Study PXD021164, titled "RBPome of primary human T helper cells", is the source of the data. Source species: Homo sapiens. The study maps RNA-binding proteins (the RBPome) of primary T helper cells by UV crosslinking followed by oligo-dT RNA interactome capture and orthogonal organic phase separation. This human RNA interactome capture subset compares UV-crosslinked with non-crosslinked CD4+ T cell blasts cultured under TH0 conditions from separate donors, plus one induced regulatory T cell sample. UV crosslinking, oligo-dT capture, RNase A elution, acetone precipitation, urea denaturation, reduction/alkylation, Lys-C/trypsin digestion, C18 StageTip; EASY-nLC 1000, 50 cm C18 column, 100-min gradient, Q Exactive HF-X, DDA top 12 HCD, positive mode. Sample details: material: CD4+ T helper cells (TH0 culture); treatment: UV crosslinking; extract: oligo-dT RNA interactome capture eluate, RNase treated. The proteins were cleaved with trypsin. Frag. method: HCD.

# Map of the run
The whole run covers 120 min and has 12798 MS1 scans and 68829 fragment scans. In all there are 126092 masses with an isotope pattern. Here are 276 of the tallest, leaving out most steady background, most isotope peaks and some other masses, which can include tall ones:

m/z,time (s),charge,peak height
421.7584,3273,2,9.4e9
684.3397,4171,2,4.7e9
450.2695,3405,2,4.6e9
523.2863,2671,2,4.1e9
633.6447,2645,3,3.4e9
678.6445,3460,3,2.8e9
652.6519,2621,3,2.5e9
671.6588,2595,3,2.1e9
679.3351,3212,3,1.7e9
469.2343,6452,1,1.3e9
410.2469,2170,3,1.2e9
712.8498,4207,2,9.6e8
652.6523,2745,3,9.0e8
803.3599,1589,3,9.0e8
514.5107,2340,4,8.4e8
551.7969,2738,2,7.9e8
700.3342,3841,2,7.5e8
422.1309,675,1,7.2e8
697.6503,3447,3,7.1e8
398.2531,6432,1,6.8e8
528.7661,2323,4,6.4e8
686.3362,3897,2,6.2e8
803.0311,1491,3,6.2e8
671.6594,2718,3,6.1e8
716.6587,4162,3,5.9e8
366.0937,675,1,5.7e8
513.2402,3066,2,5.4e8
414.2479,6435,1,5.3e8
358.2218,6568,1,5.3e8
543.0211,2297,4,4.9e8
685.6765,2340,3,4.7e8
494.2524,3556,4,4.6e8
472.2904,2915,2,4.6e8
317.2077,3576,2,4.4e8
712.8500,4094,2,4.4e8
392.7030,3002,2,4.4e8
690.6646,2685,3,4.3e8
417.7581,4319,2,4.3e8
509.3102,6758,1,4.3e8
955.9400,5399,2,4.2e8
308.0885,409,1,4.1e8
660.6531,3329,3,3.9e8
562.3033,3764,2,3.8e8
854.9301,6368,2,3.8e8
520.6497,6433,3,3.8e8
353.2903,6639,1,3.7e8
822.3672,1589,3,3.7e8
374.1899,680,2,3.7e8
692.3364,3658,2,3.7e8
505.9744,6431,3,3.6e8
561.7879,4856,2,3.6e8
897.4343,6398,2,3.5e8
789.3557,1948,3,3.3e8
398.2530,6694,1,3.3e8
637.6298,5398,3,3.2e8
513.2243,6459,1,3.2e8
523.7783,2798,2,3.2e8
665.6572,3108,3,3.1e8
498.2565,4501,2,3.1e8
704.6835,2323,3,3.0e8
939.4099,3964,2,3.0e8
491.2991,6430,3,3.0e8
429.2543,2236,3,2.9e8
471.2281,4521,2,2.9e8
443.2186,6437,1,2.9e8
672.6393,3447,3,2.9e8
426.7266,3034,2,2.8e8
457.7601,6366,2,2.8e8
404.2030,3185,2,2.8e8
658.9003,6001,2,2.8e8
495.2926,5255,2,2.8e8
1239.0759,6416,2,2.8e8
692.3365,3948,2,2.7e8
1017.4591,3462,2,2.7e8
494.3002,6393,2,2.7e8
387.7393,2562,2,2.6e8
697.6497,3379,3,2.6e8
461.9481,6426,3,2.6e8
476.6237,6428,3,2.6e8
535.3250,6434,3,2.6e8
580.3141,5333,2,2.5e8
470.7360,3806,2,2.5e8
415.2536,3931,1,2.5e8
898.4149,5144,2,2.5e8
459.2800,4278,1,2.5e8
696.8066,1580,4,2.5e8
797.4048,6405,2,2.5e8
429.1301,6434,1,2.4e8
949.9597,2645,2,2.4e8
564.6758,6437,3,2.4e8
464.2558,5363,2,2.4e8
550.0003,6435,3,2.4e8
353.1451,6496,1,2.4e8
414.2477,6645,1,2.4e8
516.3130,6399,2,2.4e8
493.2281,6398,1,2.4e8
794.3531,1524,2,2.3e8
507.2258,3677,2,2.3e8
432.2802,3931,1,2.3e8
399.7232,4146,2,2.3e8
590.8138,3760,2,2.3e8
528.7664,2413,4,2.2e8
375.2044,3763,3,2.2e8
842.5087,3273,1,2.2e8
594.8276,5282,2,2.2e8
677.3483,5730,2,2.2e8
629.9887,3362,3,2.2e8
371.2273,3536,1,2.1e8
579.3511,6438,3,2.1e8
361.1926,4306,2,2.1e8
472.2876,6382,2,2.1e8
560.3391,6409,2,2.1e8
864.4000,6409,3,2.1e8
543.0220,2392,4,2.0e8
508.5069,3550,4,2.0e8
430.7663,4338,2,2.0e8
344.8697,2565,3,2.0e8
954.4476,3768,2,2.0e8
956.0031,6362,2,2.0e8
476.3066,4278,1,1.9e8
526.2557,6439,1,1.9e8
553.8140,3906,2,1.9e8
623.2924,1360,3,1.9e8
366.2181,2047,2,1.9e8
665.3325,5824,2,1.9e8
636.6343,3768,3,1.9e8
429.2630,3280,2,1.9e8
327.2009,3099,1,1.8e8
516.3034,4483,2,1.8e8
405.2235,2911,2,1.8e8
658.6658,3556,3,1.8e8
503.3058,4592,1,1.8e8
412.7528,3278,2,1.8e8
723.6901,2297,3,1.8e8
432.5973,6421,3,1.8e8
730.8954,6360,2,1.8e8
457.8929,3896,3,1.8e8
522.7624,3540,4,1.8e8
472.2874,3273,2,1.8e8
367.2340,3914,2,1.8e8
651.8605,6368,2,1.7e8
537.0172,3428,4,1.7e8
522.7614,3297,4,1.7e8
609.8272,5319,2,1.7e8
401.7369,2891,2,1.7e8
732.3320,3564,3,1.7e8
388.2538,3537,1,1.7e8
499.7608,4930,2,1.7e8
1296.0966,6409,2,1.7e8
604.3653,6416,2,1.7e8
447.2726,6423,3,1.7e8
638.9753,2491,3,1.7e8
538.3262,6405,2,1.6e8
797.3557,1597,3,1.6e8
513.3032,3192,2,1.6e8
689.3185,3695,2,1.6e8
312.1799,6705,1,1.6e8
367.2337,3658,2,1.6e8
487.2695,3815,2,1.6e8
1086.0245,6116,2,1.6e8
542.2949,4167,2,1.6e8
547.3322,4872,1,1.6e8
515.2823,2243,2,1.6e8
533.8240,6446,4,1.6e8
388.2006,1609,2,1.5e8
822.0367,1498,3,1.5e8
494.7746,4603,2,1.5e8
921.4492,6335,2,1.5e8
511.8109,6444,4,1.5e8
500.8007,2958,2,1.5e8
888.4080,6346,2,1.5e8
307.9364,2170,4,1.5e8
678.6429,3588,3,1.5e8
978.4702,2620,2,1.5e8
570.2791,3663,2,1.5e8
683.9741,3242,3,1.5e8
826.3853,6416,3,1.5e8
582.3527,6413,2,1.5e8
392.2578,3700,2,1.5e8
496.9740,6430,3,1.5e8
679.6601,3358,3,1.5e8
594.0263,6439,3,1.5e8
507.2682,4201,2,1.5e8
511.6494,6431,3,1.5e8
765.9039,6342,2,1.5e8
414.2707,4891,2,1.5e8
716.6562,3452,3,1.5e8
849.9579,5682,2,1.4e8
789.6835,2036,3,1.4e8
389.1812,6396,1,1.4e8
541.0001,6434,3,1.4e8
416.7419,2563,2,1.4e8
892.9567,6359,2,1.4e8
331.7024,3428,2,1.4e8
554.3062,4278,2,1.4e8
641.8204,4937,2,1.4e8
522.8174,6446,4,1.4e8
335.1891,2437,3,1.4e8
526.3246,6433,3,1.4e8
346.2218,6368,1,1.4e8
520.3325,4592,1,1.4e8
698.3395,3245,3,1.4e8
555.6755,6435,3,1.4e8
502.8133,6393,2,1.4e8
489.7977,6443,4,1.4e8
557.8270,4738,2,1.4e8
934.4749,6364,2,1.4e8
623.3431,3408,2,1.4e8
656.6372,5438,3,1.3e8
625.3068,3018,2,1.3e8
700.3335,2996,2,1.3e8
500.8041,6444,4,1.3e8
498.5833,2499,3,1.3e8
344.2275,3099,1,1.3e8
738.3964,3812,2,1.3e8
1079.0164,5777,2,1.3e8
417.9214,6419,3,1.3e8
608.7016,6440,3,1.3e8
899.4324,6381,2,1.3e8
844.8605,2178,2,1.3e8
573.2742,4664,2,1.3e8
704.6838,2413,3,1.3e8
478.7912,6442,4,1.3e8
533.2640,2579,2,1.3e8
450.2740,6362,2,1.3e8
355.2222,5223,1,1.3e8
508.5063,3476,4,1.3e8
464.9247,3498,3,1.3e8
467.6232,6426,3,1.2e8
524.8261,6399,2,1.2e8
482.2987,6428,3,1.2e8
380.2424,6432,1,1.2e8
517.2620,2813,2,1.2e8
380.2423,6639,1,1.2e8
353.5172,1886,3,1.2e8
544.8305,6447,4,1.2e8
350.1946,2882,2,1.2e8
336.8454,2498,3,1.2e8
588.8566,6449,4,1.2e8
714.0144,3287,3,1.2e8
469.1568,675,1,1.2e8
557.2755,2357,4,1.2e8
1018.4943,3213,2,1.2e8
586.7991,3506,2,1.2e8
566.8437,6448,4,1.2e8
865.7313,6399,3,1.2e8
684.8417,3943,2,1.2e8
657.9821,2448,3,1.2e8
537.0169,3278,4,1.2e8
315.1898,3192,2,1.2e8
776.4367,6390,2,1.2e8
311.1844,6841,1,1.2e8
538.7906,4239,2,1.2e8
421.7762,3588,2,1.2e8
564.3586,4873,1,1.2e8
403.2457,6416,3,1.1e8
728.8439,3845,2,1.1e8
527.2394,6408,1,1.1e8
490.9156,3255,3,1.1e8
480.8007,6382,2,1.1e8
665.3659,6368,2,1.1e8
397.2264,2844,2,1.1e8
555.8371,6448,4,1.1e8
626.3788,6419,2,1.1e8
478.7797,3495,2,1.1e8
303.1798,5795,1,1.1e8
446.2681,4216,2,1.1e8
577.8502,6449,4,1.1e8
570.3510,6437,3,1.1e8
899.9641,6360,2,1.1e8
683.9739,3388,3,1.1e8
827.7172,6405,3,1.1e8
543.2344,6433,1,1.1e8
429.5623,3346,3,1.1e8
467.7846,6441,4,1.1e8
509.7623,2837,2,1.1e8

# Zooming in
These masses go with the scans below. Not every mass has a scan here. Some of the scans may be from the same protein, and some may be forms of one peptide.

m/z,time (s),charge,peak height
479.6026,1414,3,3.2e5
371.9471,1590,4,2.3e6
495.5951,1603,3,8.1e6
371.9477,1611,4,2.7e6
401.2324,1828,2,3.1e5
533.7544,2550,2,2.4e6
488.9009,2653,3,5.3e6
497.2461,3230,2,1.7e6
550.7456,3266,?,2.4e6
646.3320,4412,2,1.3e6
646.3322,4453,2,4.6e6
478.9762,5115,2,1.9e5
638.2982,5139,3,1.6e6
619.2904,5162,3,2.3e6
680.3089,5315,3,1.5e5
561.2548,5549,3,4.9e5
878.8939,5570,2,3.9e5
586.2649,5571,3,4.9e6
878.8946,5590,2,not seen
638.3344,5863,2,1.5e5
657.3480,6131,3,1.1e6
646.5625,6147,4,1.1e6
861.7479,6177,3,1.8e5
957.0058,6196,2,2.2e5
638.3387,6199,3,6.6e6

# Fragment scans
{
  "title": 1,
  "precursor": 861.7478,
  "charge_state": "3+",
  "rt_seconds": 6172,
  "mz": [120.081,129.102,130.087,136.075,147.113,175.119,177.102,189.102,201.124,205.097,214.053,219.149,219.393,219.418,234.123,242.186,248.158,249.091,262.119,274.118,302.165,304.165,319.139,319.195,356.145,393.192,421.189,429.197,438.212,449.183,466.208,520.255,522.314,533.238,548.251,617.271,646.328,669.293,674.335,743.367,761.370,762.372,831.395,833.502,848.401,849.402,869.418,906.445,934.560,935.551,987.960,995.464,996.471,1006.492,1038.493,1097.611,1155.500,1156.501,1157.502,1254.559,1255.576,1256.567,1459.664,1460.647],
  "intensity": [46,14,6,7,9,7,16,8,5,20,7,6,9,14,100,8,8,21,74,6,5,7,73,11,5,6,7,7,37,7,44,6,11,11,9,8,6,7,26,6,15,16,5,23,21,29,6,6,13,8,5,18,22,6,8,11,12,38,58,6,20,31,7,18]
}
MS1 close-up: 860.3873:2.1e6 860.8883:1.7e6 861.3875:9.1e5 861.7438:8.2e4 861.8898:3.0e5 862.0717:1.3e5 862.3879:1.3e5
Peaks accounted for: 147.11 (y1 +K) | 906.45 (y16^2) | 1038.49 (y18^2 +TY) | 205.10 (b2 +GF) | 262.12 (b3 +G) | 129.10 (y1-H2O) | 130.09 (y1-NH3) | 1006.49 (y18-CH4SO^2) | 177.10 (a2) | 234.12 (a3) | 304.17 (int. GFV) | 120.08 (immonium F) | 136.08 (immonium Y)
Suggested sequence: GFGFVTYATVEEVDAAM(+15.99)NARPH(+57.02)K
Confidence in the match: 0.20
Other contenders: GFGFVTYATVEE(+57.02)VDAAM(+15.99)NARPHK (confidence 0.05); GFGFVTYATVE(+57.02)EVDAAM(+15.99)NARPHK (confidence 0.05); anything else (confidence 0.70)
Source protein: Heterogeneous nuclear ribonucleoprotein A1 (HNRNPA1, P09651) (or a close relative), if the peptide is right

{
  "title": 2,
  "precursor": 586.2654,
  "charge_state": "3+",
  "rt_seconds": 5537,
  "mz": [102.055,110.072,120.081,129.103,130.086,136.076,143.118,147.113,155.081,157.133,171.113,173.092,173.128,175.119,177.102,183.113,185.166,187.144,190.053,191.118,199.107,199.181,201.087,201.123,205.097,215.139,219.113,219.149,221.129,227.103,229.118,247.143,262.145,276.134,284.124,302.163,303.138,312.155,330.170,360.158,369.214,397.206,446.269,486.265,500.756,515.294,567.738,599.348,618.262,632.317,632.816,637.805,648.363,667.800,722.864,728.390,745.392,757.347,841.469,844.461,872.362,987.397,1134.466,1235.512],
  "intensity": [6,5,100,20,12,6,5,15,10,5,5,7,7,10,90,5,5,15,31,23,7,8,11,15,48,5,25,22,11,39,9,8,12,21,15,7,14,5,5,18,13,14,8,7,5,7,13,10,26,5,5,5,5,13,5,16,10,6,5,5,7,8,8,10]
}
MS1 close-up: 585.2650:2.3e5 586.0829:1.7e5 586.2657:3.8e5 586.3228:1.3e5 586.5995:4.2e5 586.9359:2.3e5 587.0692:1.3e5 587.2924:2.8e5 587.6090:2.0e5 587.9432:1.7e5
Peaks accounted for: 147.11 (y1 +K) | 757.35 (y6) | 987.40 (y8 +DD) | 1134.47 (y9 +F) | 567.74 (y9^2) | 1235.51 (y10 +T) | 618.26 (y10^2) | 667.80 (y11^2 +V) | 205.10 (b2 +GF) | 276.13 (b3 +A) | 129.10 (y1-H2O) | 130.09 (y1-NH3) | 177.10 (a2) | 173.13 (int. VT-CO) | 183.11 (int. VT-H2O) | 191.12 (int. FA-CO) | 201.12 (int. VT) | 219.11 (int. FA) | 219.15 (int. FV-CO) | 247.14 (int. FV) | 110.07 (immonium H) | 120.08 (immonium F)
Suggested sequence: GFAFVTFDDH(+57.02)DSVDK
Confidence in the match: 0.55
Other contenders: GFAFVTFDDHD(+57.02)SVDK (confidence 0.15); anything else (confidence 0.30)
Source protein: Heterogeneous nuclear ribonucleoprotein A1 (HNRNPA1, P09651) (or a close relative), if the peptide is right

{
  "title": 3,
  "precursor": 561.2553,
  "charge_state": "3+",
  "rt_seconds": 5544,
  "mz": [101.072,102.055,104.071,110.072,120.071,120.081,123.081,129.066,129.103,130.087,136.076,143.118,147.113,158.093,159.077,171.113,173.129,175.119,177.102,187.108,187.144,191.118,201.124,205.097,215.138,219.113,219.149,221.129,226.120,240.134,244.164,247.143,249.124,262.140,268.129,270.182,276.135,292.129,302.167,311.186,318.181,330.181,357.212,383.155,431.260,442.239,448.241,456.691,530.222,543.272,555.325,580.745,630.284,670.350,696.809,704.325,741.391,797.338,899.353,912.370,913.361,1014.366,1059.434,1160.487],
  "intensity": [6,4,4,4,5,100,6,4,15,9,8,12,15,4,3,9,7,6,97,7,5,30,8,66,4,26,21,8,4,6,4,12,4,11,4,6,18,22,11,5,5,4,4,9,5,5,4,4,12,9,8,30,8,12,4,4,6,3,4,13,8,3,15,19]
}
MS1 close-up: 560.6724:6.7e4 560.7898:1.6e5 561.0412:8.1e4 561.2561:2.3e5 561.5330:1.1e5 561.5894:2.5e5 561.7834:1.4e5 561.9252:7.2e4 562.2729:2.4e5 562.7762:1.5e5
Peaks accounted for: 147.11 (y1 +K) | 262.14 (y2 +D) | 448.24 (y4 +SV) | 797.34 (y7 +D(-18.01)HD) | 912.37 (y8 +D) | 456.69 (y8^2) | 1059.43 (y9 +F) | 530.22 (y9^2) | 1160.49 (y10 +T) | 580.75 (y10^2) | 630.28 (y11^2 +V) | 205.10 (b2 +GF) | 276.14 (b3 +A) | 129.10 (y1-H2O) | 130.09 (y1-NH3) | 177.10 (a2) | 173.13 (int. VT-CO) | 187.11 (int. SV) | 191.12 (int. FA-CO) | 201.12 (int. VT) | 219.11 (int. FA) | 219.15 (int. FV-CO) | 221.13 (int. TF-CO) | 247.14 (int. FV) | 249.12 (int. TF) | 318.18 (int. AFV) | 110.07 (immonium H) | 120.08 (immonium F)
Suggested sequence: GFAFVTFDD(-18.01)HDSVDK
Confidence in the match: 0.35
Other contenders: GFAFVTFDDHD(-18.01)SVDK (confidence 0.35); GFAFVTFD(-18.01)DHDSVDK (confidence 0.15); anything else (confidence 0.15)
Source protein: Heterogeneous nuclear ribonucleoprotein A1 (HNRNPA1, P09651) (or a close relative)

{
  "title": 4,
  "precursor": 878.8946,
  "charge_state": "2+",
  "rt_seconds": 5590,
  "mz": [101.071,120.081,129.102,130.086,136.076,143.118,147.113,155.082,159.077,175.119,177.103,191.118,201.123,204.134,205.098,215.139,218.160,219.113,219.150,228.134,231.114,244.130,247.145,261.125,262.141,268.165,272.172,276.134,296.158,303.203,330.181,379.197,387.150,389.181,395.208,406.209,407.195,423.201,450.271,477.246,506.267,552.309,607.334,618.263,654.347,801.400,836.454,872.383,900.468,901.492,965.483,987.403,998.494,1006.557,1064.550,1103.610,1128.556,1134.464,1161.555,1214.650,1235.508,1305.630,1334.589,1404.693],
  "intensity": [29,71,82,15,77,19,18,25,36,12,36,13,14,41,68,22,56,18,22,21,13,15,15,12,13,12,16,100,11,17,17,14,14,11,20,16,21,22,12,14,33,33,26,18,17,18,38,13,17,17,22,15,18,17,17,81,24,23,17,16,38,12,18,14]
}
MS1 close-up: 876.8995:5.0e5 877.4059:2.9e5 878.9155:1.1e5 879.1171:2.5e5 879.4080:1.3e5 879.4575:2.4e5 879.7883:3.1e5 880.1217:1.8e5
Peaks accounted for: 147.11 (y1 +K) | 262.14 (y2 +D) | 872.38 (y7) | 987.40 (y8 +D) | 1134.46 (y9 +F) | 1235.51 (y10 +T) | 618.26 (y10^2) | 1334.59 (y11 +V) | 205.10 (b2 +GF) | 276.13 (b3 +A) | 423.20 (b4 +F) | 129.10 (y1-H2O) | 130.09 (y1-NH3) | 244.13 (y2-H2O) | 177.10 (a2) | 395.21 (a4) | 120.08 (immonium F)
Suggested sequence: GFAFVTFDDH(+57.02)DSVDK
Confidence in the match: 0.45
Other contenders: GFAFVTFDDHD(+57.02)SVDK (confidence 0.15); GFAFVTFDD(+57.02)HDSVDK (confidence 0.10); anything else (confidence 0.30)
Source protein: Heterogeneous nuclear ribonucleoprotein A1 (HNRNPA1, P09651) (or a close relative), if the peptide is right

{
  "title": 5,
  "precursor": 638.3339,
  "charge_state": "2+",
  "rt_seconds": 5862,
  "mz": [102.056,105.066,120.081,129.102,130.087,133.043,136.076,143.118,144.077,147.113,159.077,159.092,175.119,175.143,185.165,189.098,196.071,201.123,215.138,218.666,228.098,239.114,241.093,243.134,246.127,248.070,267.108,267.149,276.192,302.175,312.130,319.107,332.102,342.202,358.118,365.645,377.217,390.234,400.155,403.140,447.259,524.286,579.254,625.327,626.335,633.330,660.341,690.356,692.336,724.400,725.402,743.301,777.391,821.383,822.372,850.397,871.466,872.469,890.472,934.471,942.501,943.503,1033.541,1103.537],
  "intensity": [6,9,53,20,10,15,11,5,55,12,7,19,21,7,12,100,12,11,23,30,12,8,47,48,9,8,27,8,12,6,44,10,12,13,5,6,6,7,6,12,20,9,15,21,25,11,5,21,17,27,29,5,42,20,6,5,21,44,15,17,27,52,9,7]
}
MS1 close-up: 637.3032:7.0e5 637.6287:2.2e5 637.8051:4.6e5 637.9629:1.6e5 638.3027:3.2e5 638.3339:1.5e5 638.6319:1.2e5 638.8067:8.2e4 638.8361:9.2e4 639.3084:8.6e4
Peaks accounted for: 175.12 (y1 +R) | 579.25 (y4 +MTD(+57.02)) | 692.34 (y5 +I) | 821.38 (y6 +E) | 934.47 (y7 +I) | 1033.54 (y8 +V) | 243.13 (b2 +IE) | 342.20 (b3 +V) | 215.14 (a2) | 102.06 (immonium E)
Suggested sequence: IEVIEIMTD(+57.02)R
Confidence in the match: 0.65
Other contenders: IEVIEIM(+57.02)TDR (confidence 0.05); anything else (confidence 0.30)
Source protein: Heterogeneous nuclear ribonucleoprotein A1 (HNRNPA1, P09651) (or a close relative), if the peptide is right

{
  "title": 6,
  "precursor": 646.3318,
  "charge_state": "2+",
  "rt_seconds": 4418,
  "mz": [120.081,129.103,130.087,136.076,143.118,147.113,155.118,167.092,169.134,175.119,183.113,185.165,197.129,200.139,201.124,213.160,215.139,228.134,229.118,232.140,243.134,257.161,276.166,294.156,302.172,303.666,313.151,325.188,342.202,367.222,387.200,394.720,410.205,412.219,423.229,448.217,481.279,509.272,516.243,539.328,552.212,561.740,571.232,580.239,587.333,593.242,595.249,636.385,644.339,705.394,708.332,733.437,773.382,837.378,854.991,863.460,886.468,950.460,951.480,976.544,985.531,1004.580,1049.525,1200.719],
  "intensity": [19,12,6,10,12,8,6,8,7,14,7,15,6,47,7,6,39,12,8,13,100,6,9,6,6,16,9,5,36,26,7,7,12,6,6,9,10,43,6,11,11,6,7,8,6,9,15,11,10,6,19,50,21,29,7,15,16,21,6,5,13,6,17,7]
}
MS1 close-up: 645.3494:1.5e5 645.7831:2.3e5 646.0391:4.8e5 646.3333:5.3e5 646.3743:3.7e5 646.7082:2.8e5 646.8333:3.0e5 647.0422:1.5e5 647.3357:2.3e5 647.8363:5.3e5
Peaks accounted for: 175.12 (y1 +R) | 448.22 (y3 +TD(+57.02)) | 595.25 (y4 +M(+15.99)) | 708.33 (y5 +I) | 837.38 (y6 +E) | 950.46 (y7 +I) | 1049.53 (y8 +V) | 243.13 (b2 +IE) | 342.20 (b3 +V) | 644.34 (y5-CH4SO) | 773.38 (y6-CH4SO) | 886.47 (y7-CH4SO) | 985.53 (y8-CH4SO) | 215.14 (a2)
Suggested sequence: IEVIEIM(+15.99)TD(+57.02)R
Confidence in the match: 0.70
Other contenders: anything else (confidence 0.30)
Source protein: Heterogeneous nuclear ribonucleoprotein A1 (HNRNPA1, P09651) (or a close relative), if the peptide is right

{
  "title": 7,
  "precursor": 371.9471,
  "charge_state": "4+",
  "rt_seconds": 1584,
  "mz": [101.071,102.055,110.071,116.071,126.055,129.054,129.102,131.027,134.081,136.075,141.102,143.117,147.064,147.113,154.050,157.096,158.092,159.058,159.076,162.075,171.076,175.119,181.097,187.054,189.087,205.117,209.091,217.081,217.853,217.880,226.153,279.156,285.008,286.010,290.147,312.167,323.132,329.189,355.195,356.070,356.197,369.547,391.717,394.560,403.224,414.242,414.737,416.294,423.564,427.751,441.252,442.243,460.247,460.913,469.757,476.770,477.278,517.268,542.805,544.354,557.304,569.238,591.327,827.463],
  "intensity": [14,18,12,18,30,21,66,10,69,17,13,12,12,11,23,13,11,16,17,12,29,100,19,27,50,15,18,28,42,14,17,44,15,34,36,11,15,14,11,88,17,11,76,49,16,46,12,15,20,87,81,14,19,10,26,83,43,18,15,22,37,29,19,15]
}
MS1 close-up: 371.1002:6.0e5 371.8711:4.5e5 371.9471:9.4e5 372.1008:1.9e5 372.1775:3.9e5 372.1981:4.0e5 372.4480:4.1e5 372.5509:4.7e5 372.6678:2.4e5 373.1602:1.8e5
Peaks accounted for: 147.11 (y1 +K) | 416.29 (y3 +LR) | 544.35 (y4 +Q) | 827.46 (y6 +PE(+57.02)) | 414.24 (y6^2) | 542.81 (y8^2 +KE) | 591.33 (y9^2 +P) | 394.56 (y9^3) | 423.56 (y10^3 +S) | 217.08 (b2 +SE) | 129.10 (y1-H2O) | 469.76 (y7-H2O^2) | 189.09 (a2) | 101.07 (immonium Q) | 102.06 (immonium E)
Suggested sequence: SESPKEPE(+57.02)QLRK
Confidence in the match: 0.70
Other contenders: anything else (confidence 0.30)
Source protein: Heterogeneous nuclear ribonucleoprotein A1 (HNRNPA1, P09651) (or a close relative), if the peptide is right

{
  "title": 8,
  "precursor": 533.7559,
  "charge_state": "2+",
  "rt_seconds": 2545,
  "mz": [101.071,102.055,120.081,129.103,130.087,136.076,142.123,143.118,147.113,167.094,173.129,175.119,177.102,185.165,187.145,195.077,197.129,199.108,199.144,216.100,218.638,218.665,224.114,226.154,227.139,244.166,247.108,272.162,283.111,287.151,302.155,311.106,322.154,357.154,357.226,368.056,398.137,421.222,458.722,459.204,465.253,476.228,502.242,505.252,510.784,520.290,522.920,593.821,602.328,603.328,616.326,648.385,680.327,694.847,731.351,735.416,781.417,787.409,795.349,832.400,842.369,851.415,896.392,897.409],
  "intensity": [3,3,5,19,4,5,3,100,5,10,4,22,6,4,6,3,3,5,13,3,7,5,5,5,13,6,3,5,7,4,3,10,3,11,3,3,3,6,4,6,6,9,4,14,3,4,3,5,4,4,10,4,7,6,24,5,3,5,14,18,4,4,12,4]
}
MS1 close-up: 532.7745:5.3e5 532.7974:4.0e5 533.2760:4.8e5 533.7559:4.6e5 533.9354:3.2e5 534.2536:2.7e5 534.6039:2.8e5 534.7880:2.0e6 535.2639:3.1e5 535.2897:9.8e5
Peaks accounted for: 175.12 (y1 +R) | 322.15 (y2 +M(+15.99)) | 421.22 (y3 +V) | 520.29 (y4 +V) | 680.33 (y5 +C(+57.02)) | 795.35 (y6 +D) | 896.39 (y7 +T) | 272.16 (b2 +(+57.02)-LT) | 357.23 (y3-CH4SO) | 616.33 (y5-CH4SO) | 731.35 (y6-CH4SO) | 832.40 (y7-CH4SO) | 143.12 (a1) | 244.17 (a2)
Suggested sequence: (+57.02)-LTDC(+57.02)VVM(+15.99)R
Confidence in the match: 0.85
Other contenders: anything else (confidence 0.15)
Source protein: Heterogeneous nuclear ribonucleoprotein A1 (HNRNPA1, P09651) (or a close relative)

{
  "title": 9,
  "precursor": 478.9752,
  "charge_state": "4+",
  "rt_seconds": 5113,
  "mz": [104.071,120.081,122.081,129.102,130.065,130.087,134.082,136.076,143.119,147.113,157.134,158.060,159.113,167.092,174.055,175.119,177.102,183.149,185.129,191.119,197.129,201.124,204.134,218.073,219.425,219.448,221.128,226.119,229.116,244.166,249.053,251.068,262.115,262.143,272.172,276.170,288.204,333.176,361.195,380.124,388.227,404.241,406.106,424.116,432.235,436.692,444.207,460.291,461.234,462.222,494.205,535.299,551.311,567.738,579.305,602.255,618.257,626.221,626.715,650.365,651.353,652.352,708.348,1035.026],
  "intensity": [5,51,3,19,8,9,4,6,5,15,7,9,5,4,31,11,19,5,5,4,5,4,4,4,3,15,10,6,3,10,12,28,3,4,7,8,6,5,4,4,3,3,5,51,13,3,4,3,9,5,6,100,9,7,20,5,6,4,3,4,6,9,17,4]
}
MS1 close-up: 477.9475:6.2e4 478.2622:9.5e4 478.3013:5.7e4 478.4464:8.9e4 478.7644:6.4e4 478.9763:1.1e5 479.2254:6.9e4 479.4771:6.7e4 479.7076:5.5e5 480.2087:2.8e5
Peaks accounted for: 147.11 (y1 +K) | 262.14 (y2 +D) | 436.69 (y7^2) | 494.21 (y8^2 +D) | 567.74 (y9^2 +F) | 618.26 (y10^2 +T) | 361.20 (b3 +RGF) | 432.24 (b4 +A) | 579.31 (b5 +F) | 129.10 (y1-H2O) | 130.09 (y1-NH3) | 404.24 (a4) | 551.31 (a5) | 120.08 (immonium F)
Suggested sequence: RGFAFVTFDDH(+57.02)DSVDK
Confidence in the match: 0.45
Other contenders: RGFAFVTFDDHD(+57.02)SVDK (confidence 0.10); RGFAFVTFDD(+57.02)HDSVDK (confidence 0.10); anything else (confidence 0.35)
Source protein: Heterogeneous nuclear ribonucleoprotein A1 (HNRNPA1, P09651) (or a close relative), if the peptide is right

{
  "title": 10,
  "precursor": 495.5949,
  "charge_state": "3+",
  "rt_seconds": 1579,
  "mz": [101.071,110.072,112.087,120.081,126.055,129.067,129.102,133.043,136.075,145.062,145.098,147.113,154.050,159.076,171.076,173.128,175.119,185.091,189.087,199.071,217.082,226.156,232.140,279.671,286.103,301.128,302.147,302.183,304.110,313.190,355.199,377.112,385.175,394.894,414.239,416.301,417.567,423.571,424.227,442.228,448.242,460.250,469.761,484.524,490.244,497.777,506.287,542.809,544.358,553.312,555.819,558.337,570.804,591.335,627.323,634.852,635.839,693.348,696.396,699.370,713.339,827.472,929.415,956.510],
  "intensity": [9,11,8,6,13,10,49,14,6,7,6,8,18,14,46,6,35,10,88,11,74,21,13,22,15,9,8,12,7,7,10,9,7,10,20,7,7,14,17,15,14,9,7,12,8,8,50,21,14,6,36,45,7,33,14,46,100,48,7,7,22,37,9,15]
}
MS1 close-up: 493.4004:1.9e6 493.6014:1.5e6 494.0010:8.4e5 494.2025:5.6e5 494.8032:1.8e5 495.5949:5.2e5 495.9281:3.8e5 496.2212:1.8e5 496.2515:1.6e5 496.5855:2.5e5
Peaks accounted for: 147.11 (y1 +K) | 416.30 (y3 +LR) | 544.36 (y4 +Q) | 827.47 (y6 +PE(+57.02)) | 414.24 (y6^2) | 956.51 (y7 +E) | 542.81 (y8^2 +K) | 591.34 (y9^2 +P) | 634.85 (y10^2 +S) | 423.57 (y10^3) | 699.37 (y11^2 +E) | 217.08 (b2 +SE) | 304.11 (b3 +S) | 129.10 (y1-H2O) | 469.76 (y7-H2O^2) | 199.07 (b2-H2O) | 286.10 (b3-H2O) | 189.09 (a2) | 313.19 (int. SPK) | 355.20 (int. PKE) | 442.23 (int. ESPK) | 101.07 (immonium Q) | 112.09 (immonium R-NH3)
Suggested sequence: SESPKEPE(+57.02)QLRK
Confidence in the match: 0.75
Other contenders: anything else (confidence 0.25)
Source protein: Heterogeneous nuclear ribonucleoprotein A1 (HNRNPA1, P09651) (or a close relative), if the peptide is right

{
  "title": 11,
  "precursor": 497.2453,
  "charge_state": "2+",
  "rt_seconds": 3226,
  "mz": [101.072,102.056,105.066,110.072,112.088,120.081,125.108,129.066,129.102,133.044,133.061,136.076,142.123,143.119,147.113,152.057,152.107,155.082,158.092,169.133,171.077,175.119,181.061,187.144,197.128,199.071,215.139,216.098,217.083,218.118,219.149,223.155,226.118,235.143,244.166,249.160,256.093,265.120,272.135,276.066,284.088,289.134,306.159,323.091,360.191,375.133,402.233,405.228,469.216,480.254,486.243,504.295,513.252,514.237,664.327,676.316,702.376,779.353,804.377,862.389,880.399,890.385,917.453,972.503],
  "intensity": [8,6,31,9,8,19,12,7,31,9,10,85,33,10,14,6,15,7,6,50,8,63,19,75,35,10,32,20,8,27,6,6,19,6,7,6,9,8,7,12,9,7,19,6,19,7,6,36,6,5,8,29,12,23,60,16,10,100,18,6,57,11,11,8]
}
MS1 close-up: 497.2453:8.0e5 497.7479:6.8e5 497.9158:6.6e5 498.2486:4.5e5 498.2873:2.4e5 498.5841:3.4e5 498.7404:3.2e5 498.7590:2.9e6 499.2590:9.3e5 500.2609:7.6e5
Peaks accounted for: 175.12 (y1 +R) | 306.16 (y2 +M) | 405.23 (y3 +V) | 504.30 (y4 +V) | 664.33 (y5 +C(+57.02)) | 779.35 (y6 +D) | 880.40 (y7 +T) | 215.14 (b2 +LT) | 158.09 (y1-NH3) | 289.13 (y2-NH3) | 862.39 (y7-H2O) | 197.13 (b2-H2O) | 187.14 (a2) | 199.07 (int. TD-H2O) | 217.08 (int. TD) | 276.07 (int. DC(+57.02)) | 375.13 (int. DC(+57.02)V) | 112.09 (immonium R-NH3) | 133.04 (immonium C(cam))
Suggested sequence: LTDC(+57.02)VVMR
Confidence in the match: 0.99
Source protein: Heterogeneous nuclear ribonucleoprotein A1 (HNRNPA1, P09651) (or a close relative)
Further peaks fit a co-eluting peptide: SQPVYIQYSNHR, 3+, precursor 497.91. Ions: 216.10 (b2) | 513.25 (y4) | 676.32 (y5) | 804.38 (y6) | 917.45 (y7)

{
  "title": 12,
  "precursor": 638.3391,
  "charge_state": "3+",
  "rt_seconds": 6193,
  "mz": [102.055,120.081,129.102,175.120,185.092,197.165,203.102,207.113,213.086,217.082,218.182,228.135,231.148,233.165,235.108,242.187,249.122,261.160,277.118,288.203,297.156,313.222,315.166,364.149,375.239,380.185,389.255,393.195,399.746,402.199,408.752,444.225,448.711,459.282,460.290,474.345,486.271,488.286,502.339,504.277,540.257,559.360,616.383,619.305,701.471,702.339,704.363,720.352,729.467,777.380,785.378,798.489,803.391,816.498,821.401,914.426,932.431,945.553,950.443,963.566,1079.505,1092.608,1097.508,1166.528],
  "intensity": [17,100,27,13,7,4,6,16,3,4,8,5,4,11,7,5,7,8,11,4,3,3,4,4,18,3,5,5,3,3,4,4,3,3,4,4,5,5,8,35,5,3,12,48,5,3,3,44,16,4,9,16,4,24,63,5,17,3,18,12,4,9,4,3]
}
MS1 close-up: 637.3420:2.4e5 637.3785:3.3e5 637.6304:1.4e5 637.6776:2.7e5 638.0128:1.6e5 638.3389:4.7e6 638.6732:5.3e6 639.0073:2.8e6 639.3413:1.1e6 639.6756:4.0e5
Peaks accounted for: 175.12 (y1 +R) | 288.20 (y2 +L) | 375.24 (y3 +S) | 504.28 (y4 +E) | 619.31 (y5 +D) | 720.35 (y6 +T) | 821.40 (y7 +T) | 950.44 (y8 +E) | 1097.51 (y9 +F) | 242.19 (b2 +KL) | 389.26 (b3 +F) | 502.34 (b4 +I) | 559.36 (b5 +G) | 616.38 (b6 +G) | 729.47 (b7 +L) | 816.50 (b8 +S) | 408.75 (b8^2) | 963.57 (b9 +F) | 1092.61 (b10 +E) | 486.27 (y4-H2O) | 702.34 (y6-H2O) | 803.39 (y7-H2O) | 402.20 (y7-H2O^2) | 932.43 (y8-H2O) | 1079.51 (y9-H2O) | 540.26 (y9-H2O^2) | 1166.53 (y10-H2O) | 798.49 (b8-H2O) | 399.75 (b8-H2O^2) | 945.55 (b9-H2O) | 474.35 (a4) | 701.47 (a7) | 185.09 (int. TT-H2O) | 203.10 (int. TT) | 207.11 (int. SF-CO) | 217.08 (int. TD) | 228.14 (int. IGG) | 233.17 (int. LF-CO) | 235.11 (int. SF) | 249.12 (int. FE-CO) | 261.16 (int. LF) | 277.12 (int. FE) | 315.17 (int. GGLS) | 364.15 (int. SFE) | 102.06 (immonium E) | 120.08 (immonium F)
Suggested sequence: KLFIGGLSFETTDESLR
Confidence in the match: 0.99
Source protein: Heterogeneous nuclear ribonucleoprotein A1 (HNRNPA1, P09651) (or a close relative)

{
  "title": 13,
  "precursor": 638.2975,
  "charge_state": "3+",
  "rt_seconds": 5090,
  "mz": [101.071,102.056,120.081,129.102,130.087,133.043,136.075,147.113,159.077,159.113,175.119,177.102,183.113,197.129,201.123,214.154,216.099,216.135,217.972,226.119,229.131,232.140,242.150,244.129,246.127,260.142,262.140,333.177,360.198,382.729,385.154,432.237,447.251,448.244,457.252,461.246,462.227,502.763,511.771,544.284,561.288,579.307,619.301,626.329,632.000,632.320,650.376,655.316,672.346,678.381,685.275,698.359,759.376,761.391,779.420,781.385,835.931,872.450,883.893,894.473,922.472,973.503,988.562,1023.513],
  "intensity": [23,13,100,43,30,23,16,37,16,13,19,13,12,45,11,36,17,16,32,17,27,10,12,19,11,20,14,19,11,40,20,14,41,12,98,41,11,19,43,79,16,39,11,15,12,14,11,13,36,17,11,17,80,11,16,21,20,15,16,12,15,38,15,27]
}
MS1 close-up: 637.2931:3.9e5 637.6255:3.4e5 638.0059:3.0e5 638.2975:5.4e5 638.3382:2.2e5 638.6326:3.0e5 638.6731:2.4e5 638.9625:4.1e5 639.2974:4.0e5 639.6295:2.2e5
Peaks accounted for: 147.11 (y1 +K) | 262.14 (y2 +D) | 448.24 (y4 +SV) | 432.24 (b4) | 579.31 (b5 +F) | 678.38 (b6 +V) | 779.42 (b7 +T) | 883.89 (b15^2) | 129.10 (y1-H2O) | 130.09 (y1-NH3) | 244.13 (y2-H2O) | 561.29 (b5-H2O) | 1023.51 (b9-H2O) | 650.38 (a6) | 120.08 (immonium F)
Suggested sequence: RGFAFVTFDDH(+57.02)DSVDK
Confidence in the match: 0.20
Other contenders: RGFAFVTFD(+57.02)DHDSVDK (confidence 0.05); RGFAFVTFDD(+57.02)HDSVDK (confidence 0.05); RGFAFVTFDDHD(+57.02)SVDK (confidence 0.05); anything else (confidence 0.65)
Source protein: Heterogeneous nuclear ribonucleoprotein A1 (HNRNPA1, P09651) (or a close relative), if the peptide is right

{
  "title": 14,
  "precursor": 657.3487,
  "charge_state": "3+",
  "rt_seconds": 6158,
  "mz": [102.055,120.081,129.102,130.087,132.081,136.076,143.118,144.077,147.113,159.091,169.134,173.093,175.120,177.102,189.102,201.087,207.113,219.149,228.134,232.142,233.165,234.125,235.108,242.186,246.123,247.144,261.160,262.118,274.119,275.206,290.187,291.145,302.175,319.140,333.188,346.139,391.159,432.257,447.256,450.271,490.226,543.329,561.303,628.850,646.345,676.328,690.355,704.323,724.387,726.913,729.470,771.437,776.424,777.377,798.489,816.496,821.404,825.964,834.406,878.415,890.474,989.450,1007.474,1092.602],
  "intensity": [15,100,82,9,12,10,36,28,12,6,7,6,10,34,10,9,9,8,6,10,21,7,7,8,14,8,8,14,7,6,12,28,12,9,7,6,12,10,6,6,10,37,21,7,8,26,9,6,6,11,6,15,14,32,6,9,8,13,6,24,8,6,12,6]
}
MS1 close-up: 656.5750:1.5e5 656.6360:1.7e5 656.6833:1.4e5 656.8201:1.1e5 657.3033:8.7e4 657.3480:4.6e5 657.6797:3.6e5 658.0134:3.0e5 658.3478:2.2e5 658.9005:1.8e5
Peaks accounted for: 175.12 (y1 +R) | 561.30 (y4 +E(+57.02)SL) | 676.33 (y5 +D) | 777.38 (y6 +T) | 878.42 (y7 +T) | 1007.47 (y8 +E) | 242.19 (b2 +KL) | 729.47 (b7) | 816.50 (b8 +S) | 1092.60 (b10 +FE) | 989.45 (y8-H2O) | 798.49 (b8-H2O) | 228.13 (int. IGG) | 102.06 (immonium E) | 120.08 (immonium F)
Suggested sequence: KLFIGGLSFETTDE(+57.02)SLR
Confidence in the match: 0.40
Other contenders: anything else (confidence 0.60)
Source protein: Heterogeneous nuclear ribonucleoprotein A1 (HNRNPA1, P09651) (or a close relative), if the peptide is right

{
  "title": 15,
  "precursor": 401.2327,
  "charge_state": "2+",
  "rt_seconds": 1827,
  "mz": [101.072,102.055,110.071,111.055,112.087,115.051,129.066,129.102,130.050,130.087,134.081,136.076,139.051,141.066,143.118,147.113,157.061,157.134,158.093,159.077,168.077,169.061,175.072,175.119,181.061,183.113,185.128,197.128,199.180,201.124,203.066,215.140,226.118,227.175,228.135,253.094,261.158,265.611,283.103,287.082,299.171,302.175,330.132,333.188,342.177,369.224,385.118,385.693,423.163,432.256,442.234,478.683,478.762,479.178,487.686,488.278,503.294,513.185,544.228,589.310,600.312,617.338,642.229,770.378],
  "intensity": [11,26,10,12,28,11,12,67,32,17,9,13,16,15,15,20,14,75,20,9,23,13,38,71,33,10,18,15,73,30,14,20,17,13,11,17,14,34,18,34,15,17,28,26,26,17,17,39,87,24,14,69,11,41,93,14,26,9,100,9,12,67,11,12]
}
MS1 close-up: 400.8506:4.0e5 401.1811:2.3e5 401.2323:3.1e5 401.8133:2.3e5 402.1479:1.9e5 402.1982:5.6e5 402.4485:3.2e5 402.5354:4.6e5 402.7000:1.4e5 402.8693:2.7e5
Peaks accounted for: 175.12 (y1 +R) | 432.26 (y4 +TGV) | 503.29 (y5 +A) | 129.07 (b1 +(+57.02)-A) | 228.14 (b2 +V) | 299.17 (b3 +A) | 158.09 (y1-NH3) | 101.07 (a1) | 112.09 (immonium R-NH3)
Suggested sequence: (+57.02)-AVAATGVR
Confidence in the match: 0.25
Other contenders: NIAAERK (confidence 0.10); anything else (confidence 0.65)
Source protein: Adenosine 5'-monophosphoramidase HINT2 (HINT2, Q9BX68), if the peptide is right

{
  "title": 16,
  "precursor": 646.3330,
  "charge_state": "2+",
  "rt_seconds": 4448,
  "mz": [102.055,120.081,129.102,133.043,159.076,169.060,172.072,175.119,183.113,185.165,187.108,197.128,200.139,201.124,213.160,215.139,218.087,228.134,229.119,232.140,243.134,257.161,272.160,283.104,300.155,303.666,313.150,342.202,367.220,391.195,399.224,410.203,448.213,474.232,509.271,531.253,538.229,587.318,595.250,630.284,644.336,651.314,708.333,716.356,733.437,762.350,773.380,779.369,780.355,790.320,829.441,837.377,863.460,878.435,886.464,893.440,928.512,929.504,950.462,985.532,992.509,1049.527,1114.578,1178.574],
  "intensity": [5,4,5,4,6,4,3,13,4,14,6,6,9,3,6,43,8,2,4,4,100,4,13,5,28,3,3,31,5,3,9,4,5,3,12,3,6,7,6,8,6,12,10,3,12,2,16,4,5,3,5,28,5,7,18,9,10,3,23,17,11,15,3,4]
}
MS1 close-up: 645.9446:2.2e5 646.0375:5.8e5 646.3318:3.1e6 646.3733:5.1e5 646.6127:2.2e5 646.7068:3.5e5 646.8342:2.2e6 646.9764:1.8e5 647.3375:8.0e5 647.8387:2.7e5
Peaks accounted for: 175.12 (y1 +R) | 448.21 (y3 +TD(+57.02)) | 595.25 (y4 +M(+15.99)) | 708.33 (y5 +I) | 837.38 (y6 +E) | 950.46 (y7 +I) | 1049.53 (y8 +V) | 1178.57 (y9 +E) | 243.13 (b2 +IE) | 342.20 (b3 +V) | 531.25 (y4-CH4SO) | 644.34 (y5-CH4SO) | 773.38 (y6-CH4SO) | 886.46 (y7-CH4SO) | 985.53 (y8-CH4SO) | 1114.58 (y9-CH4SO) | 215.14 (a2) | 185.17 (int. VI-CO) | 201.12 (int. EV-CO) | 213.16 (int. VI) | 229.12 (int. EV) | 102.06 (immonium E)
Suggested sequence: IEVIEIM(+15.99)TD(+57.02)R
Confidence in the match: 0.40
Other contenders: IEVIE(+57.02)IM(+15.99)TDR (confidence 0.30); anything else (confidence 0.30)
Source protein: Heterogeneous nuclear ribonucleoprotein A1 (HNRNPA1, P09651) (or a close relative), if the peptide is right

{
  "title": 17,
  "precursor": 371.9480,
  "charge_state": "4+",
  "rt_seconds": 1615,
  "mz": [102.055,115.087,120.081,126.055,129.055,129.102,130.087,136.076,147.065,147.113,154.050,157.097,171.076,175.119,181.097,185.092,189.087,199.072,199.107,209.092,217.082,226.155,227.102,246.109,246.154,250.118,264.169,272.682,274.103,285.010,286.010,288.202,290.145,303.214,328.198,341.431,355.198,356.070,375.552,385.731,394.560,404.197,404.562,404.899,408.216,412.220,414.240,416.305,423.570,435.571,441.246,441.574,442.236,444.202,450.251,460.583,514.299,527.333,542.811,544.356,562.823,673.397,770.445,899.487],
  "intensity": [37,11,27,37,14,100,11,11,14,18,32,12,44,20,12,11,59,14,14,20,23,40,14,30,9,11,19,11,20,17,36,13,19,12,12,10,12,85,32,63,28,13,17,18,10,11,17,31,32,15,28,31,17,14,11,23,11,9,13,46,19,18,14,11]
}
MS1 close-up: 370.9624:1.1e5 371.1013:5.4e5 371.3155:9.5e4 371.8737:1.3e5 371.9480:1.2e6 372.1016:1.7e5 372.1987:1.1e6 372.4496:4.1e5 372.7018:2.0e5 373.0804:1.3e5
Peaks accounted for: 147.11 (y1 +K) | 303.21 (y2 +R) | 544.36 (y4 +QL) | 272.68 (y4^2) | 673.40 (y5 +E) | 770.45 (y6 +P) | 385.73 (y6^2) | 899.49 (y7 +E) | 450.25 (y7^2) | 514.30 (y8^2 +K) | 562.82 (y9^2 +P) | 375.55 (y9^3) | 404.56 (y10^3 +S) | 274.10 (b2 +(+57.02)-SE) | 129.10 (y1-H2O) | 130.09 (y1-NH3) | 527.33 (y4-NH3) | 264.17 (y4-NH3^2) | 328.20 (y5-H2O^2) | 441.25 (y7-H2O^2) | 246.11 (a2) | 355.20 (int. PKE) | 102.06 (immonium E) | 404.90 (y10^3+i)
Suggested sequence: (+57.02)-SESPKEPEQLRK
Confidence in the match: 0.35
Other contenders: SE(+57.02)SPKEPEQLRK (confidence 0.35); anything else (confidence 0.30)
Source protein: Heterogeneous nuclear ribonucleoprotein A1 (HNRNPA1, P09651) (or a close relative), if the peptide is right

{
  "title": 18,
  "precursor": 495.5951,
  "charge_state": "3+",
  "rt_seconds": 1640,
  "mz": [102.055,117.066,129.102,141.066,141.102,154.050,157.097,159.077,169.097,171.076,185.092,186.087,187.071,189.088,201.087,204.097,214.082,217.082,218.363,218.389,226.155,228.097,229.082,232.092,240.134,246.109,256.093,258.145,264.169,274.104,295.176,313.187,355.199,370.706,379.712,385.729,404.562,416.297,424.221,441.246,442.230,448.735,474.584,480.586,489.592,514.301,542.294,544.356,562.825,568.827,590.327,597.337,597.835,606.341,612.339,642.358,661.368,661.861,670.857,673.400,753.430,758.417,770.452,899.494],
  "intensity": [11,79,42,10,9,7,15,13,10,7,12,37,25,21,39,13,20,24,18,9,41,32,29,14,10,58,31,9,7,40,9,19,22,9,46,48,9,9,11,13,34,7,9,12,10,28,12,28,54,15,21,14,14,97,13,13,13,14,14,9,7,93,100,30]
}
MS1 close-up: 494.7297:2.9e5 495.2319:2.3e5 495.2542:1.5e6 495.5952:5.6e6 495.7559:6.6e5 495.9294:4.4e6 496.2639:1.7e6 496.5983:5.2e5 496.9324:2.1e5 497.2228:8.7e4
Peaks accounted for: 416.30 (y3 +LRK) | 544.36 (y4 +Q) | 673.40 (y5 +E) | 770.45 (y6 +P) | 385.73 (y6^2) | 899.49 (y7 +E) | 514.30 (y8^2 +K) | 562.83 (y9^2 +P) | 606.34 (y10^2 +S) | 404.56 (y10^3) | 670.86 (y11^2 +E) | 274.10 (b2 +(+57.02)-SE) | 129.10 (y1-H2O) | 264.17 (y4-NH3^2) | 753.43 (y6-NH3) | 441.25 (y7-H2O^2) | 597.34 (y10-H2O^2) | 661.86 (y11-H2O^2) | 256.09 (b2-H2O) | 117.07 (a1) | 246.11 (a2) | 489.59 (precursor-H2O^3) | 157.10 (int. SP-CO) | 185.09 (int. SP) | 189.09 (int. ES-CO) | 217.08 (int. ES) | 226.16 (int. PK) | 240.13 (int. KE-H2O) | 258.15 (int. KE) | 295.18 (int. SPK-H2O) | 313.19 (int. SPK) | 355.20 (int. PKE) | 442.23 (int. ESPK) | 102.06 (immonium E) | 597.84 (y10-H2O^2+i)
Suggested sequence: (+57.02)-SESPKEPEQLRK
Confidence in the match: 0.55
Other contenders: SE(+57.02)SPKEPEQLRK (confidence 0.30); anything else (confidence 0.15)
Source protein: Heterogeneous nuclear ribonucleoprotein A1 (HNRNPA1, P09651) (or a close relative)

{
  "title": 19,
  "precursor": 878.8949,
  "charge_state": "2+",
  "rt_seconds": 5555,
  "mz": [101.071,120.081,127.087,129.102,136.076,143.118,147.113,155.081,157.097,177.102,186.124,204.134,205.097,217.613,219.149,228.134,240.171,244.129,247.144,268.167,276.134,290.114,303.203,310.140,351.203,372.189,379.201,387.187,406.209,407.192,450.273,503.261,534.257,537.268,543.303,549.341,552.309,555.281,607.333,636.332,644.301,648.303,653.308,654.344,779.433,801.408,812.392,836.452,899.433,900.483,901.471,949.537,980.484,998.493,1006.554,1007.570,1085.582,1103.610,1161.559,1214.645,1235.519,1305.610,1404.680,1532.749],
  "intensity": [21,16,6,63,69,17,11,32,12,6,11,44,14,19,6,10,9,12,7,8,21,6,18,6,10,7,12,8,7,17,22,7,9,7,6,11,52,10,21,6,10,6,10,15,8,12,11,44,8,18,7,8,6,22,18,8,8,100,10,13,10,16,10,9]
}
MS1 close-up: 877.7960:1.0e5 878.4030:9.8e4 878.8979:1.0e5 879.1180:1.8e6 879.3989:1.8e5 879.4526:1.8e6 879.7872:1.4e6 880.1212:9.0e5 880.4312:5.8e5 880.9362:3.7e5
Peaks accounted for: 147.11 (y1 +K) | 1235.52 (y10) | 205.10 (b2 +GF) | 276.13 (b3 +A) | 129.10 (y1-H2O) | 244.13 (y2-H2O) | 177.10 (a2) | 120.08 (immonium F)
Suggested sequence: GFAFVTFDDH(+57.02)DSVDK
Confidence in the match: 0.20
Other contenders: GFAFVTFDDHD(+57.02)SVDK (confidence 0.05); GFAFVTFD(+57.02)DHDSVDK (confidence 0.05); GFAFVTFDD(+57.02)HDSVDK (confidence 0.05); anything else (confidence 0.65)
Source protein: Heterogeneous nuclear ribonucleoprotein A1 (HNRNPA1, P09651) (or a close relative), if the peptide is right

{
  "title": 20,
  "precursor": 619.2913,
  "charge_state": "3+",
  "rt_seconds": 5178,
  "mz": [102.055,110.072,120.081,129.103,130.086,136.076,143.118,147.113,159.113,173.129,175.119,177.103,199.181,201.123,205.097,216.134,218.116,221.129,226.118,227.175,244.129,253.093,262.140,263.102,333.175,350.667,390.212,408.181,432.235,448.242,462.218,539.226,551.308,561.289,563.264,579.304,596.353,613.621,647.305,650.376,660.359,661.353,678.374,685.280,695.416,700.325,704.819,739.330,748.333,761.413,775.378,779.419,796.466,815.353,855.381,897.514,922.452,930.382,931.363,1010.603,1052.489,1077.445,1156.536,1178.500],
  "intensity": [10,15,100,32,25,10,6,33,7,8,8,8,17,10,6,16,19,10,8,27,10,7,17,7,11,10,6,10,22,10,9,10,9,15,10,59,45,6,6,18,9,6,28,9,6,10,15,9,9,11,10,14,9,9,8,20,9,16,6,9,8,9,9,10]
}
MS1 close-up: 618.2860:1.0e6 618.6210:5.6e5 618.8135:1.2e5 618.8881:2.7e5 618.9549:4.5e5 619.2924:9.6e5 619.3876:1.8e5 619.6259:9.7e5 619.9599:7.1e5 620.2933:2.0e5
Peaks accounted for: 147.11 (y1 +K) | 262.14 (y2 +D) | 448.24 (y4 +SV) | 563.26 (y5 +D) | 700.33 (y6 +H) | 350.67 (y6^2) | 815.35 (y7 +D) | 408.18 (y7^2) | 930.38 (y8 +D) | 1077.45 (y9 +F) | 539.23 (y9^2) | 1178.50 (y10 +T) | 432.24 (b4) | 579.30 (b5 +F) | 678.37 (b6 +V) | 779.42 (b7 +T) | 390.21 (b7^2) | 1156.54 (b10 +FDD) | 647.31 (b11^2 +H) | 704.82 (b12^2 +D) | 748.33 (b13^2 +S) | 855.38 (b15^2 +VD) | 129.10 (y1-H2O) | 130.09 (y1-NH3) | 244.13 (y2-H2O) | 561.29 (b5-H2O) | 660.36 (b6-H2O) | 661.35 (b6-NH3) | 761.41 (b7-H2O) | 739.33 (b13-H2O^2) | 551.31 (a5) | 650.38 (a6) | 613.62 (precursor-NH3^3) | 173.13 (int. VT-CO) | 177.10 (int. GF-CO) | 201.12 (int. VT) | 205.10 (int. GF) | 253.09 (int. DH) | 263.10 (int. FD) | 110.07 (immonium H) | 120.08 (immonium F)
Suggested sequence: RGFAFVTFDDHDSVDK
Confidence in the match: 0.99
Source protein: Heterogeneous nuclear ribonucleoprotein A1 (HNRNPA1, P09651) (or a close relative)

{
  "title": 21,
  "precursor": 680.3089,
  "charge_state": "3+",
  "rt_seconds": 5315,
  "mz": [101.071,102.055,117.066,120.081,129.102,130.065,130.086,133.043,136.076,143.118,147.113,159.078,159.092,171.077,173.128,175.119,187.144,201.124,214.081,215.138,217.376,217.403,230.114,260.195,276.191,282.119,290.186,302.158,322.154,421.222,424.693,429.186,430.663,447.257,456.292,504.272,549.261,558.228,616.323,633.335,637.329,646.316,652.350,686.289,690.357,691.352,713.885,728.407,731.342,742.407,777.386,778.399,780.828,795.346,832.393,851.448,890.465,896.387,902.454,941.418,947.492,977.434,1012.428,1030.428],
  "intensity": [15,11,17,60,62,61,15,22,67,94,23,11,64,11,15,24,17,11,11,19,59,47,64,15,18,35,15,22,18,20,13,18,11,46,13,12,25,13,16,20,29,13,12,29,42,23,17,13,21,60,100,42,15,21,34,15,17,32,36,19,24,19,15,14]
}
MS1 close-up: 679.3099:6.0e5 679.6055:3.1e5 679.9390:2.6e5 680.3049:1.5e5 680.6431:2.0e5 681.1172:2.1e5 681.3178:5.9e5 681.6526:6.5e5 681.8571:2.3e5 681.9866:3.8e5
Compared with scan 8, the neutral mass is about 972.41 Da heavier. Shared peaks include that scan's y1, y2, y3, y6 and y7.
Peaks accounted for: 175.12 (y1 +R) | 322.15 (y2 +M(+15.99)) | 421.22 (y3 +V) | 795.35 (y6 +DC(+57.02)V) | 896.39 (y7 +T) | 282.12 (b2 +SH(+57.02)) | 429.19 (b3 +F) | 558.23 (b4 +E) | 686.29 (b5 +Q) | 1030.43 (b8 +WGT) | 456.29 (y4-CH4SO) | 616.32 (y5-CH4SO) | 832.39 (y7-CH4SO) | 1012.43 (b8-H2O) | 101.07 (immonium Q) | 102.06 (immonium E) | 120.08 (immonium F) | 133.04 (immonium C(cam)) | 159.09 (immonium W)
Suggested sequence: SH(+57.02)FEQWGTLTDC(+57.02)VVM(+15.99)R
Confidence in the match: 0.55
Other contenders: (+57.02)-SHFEQWGTLTDC(+57.02)VVM(+15.99)R (confidence 0.15); anything else (confidence 0.30)
Source protein: Heterogeneous nuclear ribonucleoprotein A1 (HNRNPA1, P09651) (or a close relative), if the peptide is right

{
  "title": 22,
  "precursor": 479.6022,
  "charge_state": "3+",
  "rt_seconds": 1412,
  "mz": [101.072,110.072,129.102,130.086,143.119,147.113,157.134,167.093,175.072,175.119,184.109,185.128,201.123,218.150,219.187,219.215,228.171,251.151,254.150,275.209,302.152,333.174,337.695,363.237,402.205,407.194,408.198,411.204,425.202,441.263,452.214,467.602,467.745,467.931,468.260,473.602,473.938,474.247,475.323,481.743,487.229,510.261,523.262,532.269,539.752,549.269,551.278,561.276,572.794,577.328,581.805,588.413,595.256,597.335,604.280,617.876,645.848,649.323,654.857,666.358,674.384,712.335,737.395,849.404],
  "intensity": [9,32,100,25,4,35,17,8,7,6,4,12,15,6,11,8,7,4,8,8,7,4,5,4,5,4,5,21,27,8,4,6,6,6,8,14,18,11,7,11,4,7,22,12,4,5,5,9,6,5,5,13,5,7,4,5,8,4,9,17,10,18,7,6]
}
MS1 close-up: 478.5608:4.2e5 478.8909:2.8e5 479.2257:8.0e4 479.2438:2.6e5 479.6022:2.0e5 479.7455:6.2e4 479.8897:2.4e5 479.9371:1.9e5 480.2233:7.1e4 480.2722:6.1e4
Peaks accounted for: 147.11 (y1 +K) | 275.21 (y2 +K) | 475.32 (y4 +TV) | 588.41 (y5 +L) | 363.24 (y6^2 +H) | 617.88 (y11^2) | 441.26 (y12^3 +S) | 487.23 (b4) | 712.34 (b7 +PGA) | 849.40 (b8 +H) | 425.20 (b8^2) | 481.74 (b9^2 +L) | 532.27 (b10^2 +T) | 581.81 (b11^2 +V) | 645.85 (b12^2 +K) | 129.10 (y1-H2O) | 130.09 (y1-NH3) | 523.26 (b10-H2O^2) | 572.79 (b11-H2O^2) | 175.07 (a2) | 473.60 (precursor-H2O^3) | 101.07 (immonium Q) | 110.07 (immonium H) | 473.94 (precursor-H2O^3+i)
Suggested sequence: DSQRPGAHLTVKK
Confidence in the match: 0.99
Source protein: Heterogeneous nuclear ribonucleoprotein A1 (HNRNPA1, P09651) (or a close relative)

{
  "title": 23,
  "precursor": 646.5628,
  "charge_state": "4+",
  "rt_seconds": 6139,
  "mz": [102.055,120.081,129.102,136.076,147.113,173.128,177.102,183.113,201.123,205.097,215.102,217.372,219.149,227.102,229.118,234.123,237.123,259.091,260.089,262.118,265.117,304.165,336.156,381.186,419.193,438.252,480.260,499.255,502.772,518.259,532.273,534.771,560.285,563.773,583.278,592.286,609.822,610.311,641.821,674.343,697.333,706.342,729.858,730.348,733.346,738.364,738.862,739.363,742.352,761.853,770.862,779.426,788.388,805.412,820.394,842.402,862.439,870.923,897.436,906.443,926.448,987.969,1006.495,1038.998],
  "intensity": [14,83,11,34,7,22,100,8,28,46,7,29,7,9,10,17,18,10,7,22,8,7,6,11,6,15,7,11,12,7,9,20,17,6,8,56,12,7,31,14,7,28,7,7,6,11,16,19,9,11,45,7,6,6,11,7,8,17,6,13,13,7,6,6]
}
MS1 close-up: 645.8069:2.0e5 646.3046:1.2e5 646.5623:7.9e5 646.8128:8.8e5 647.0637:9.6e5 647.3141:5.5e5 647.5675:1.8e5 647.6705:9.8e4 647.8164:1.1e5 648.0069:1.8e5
Peaks accounted for: 147.11 (y1 +K) | 438.25 (y3 +PH(+57.02)) | 779.43 (y6 +NAR) | 499.26 (y8^2 +AM(+15.99)) | 534.77 (y9^2 +A) | 592.29 (y10^2 +D) | 641.82 (y11^2 +V) | 706.34 (y12^2 +E) | 770.86 (y13^2 +E) | 820.39 (y14^2 +V) | 870.92 (y15^2 +T) | 906.44 (y16^2 +A) | 987.97 (y17^2 +Y) | 205.10 (b2 +GF) | 262.12 (b3 +G) | 129.10 (y1-H2O) | 502.77 (y9-CH4SO^2) | 560.29 (y10-CH4SO^2) | 583.28 (y10-H2O^2) | 609.82 (y11-CH4SO^2) | 674.34 (y12-CH4SO^2) | 697.33 (y12-H2O^2) | 738.86 (y13-CH4SO^2) | 761.85 (y13-H2O^2) | 897.44 (y16-H2O^2) | 177.10 (a2) | 234.12 (a3) | 173.13 (int. VT-CO) | 183.11 (int. VT-H2O) | 201.12 (int. VT) | 215.10 (int. VD) | 229.12 (int. VE) | 237.12 (int. TY-CO) | 259.09 (int. EE) | 265.12 (int. TY) | 304.17 (int. GFV) | 336.16 (int. TYA) | 102.06 (immonium E) | 120.08 (immonium F) | 136.08 (immonium Y) | 739.36 (y13-CH4SO^2+i)
Suggested sequence: GFGFVTYATVEEVDAAM(+15.99)NARPH(+57.02)K
Confidence in the match: 0.70
Other contenders: anything else (confidence 0.30)
Source protein: Heterogeneous nuclear ribonucleoprotein A1 (HNRNPA1, P09651) (or a close relative), if the peptide is right

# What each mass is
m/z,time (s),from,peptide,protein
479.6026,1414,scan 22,DSQRPGAHLTVKK,HNRNPA1 (or a close relative)
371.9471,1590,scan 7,SESPKEPE(+57.02)QLRK (uncertain),"HNRNPA1 (or a close relative), if the peptide is right"
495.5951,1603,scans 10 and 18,SESPKEPE(+57.02)QLRK (uncertain),"HNRNPA1 (or a close relative), if the peptide is right"
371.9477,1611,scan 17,(+57.02)-SESPKEPEQLRK (only a guess),"HNRNPA1 (or a close relative), if the peptide is right"
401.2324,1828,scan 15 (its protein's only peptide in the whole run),(+57.02)-AVAATGVR (only a guess),"HINT2, if the peptide is right (rests on one peptide)"
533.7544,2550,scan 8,(+57.02)-LTDC(+57.02)VVM(+15.99)R,HNRNPA1 (or a close relative)
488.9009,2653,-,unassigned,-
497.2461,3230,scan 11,LTDC(+57.02)VVMR,HNRNPA1 (or a close relative)
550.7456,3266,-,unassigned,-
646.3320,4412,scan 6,IEVIEIM(+15.99)TD(+57.02)R (uncertain),"HNRNPA1 (or a close relative), if the peptide is right"
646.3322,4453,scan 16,IEVIEIM(+15.99)TD(+57.02)R (only a guess),"HNRNPA1 (or a close relative), if the peptide is right"
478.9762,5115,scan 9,RGFAFVTFDDH(+57.02)DSVDK (only a guess),"HNRNPA1 (or a close relative), if the peptide is right"
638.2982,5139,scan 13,RGFAFVTFDDH(+57.02)DSVDK (only a guess),"HNRNPA1 (or a close relative), if the peptide is right"
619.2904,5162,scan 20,RGFAFVTFDDHDSVDK,HNRNPA1 (or a close relative)
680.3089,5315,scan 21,SH(+57.02)FEQWGTLTDC(+57.02)VVM(+15.99)R (uncertain),"HNRNPA1 (or a close relative), if the peptide is right"
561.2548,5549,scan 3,GFAFVTFDD(-18.01)HDSVDK (site uncertain),HNRNPA1 (or a close relative)
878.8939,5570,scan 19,GFAFVTFDDH(+57.02)DSVDK (only a guess),"HNRNPA1 (or a close relative), if the peptide is right"
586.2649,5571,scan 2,GFAFVTFDDH(+57.02)DSVDK (uncertain),"HNRNPA1 (or a close relative), if the peptide is right"
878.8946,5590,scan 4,GFAFVTFDDH(+57.02)DSVDK (only a guess),"HNRNPA1 (or a close relative), if the peptide is right"
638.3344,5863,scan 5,IEVIEIMTD(+57.02)R (uncertain),"HNRNPA1 (or a close relative), if the peptide is right"
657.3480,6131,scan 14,KLFIGGLSFETTDE(+57.02)SLR (only a guess),"HNRNPA1 (or a close relative), if the peptide is right"
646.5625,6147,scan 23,GFGFVTYATVEEVDAAM(+15.99)NARPH(+57.02)K (uncertain),"HNRNPA1 (or a close relative), if the peptide is right"
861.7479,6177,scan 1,GFGFVTYATVEEVDAAM(+15.99)NARPH(+57.02)K (only a guess),"HNRNPA1 (or a close relative), if the peptide is right"
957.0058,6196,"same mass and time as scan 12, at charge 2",KLFIGGLSFETTDESLR,HNRNPA1 (or a close relative)
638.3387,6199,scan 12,KLFIGGLSFETTDESLR,HNRNPA1 (or a close relative)

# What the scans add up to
- Scans 3, 8, 11, 12, 18, 20 and 22: 6 peptides of Heterogeneous nuclear ribonucleoprotein A1 (HNRNPA1, P09651). These scans cover residues 4-31, 40-47, 94-106 and 146-161 of its 372 residues. Each could also come from a close relative. Scans 1, 2, 4, 5, 6, 7, 9, 10, 13, 14, 16, 17, 19, 21 and 23 may belong here too.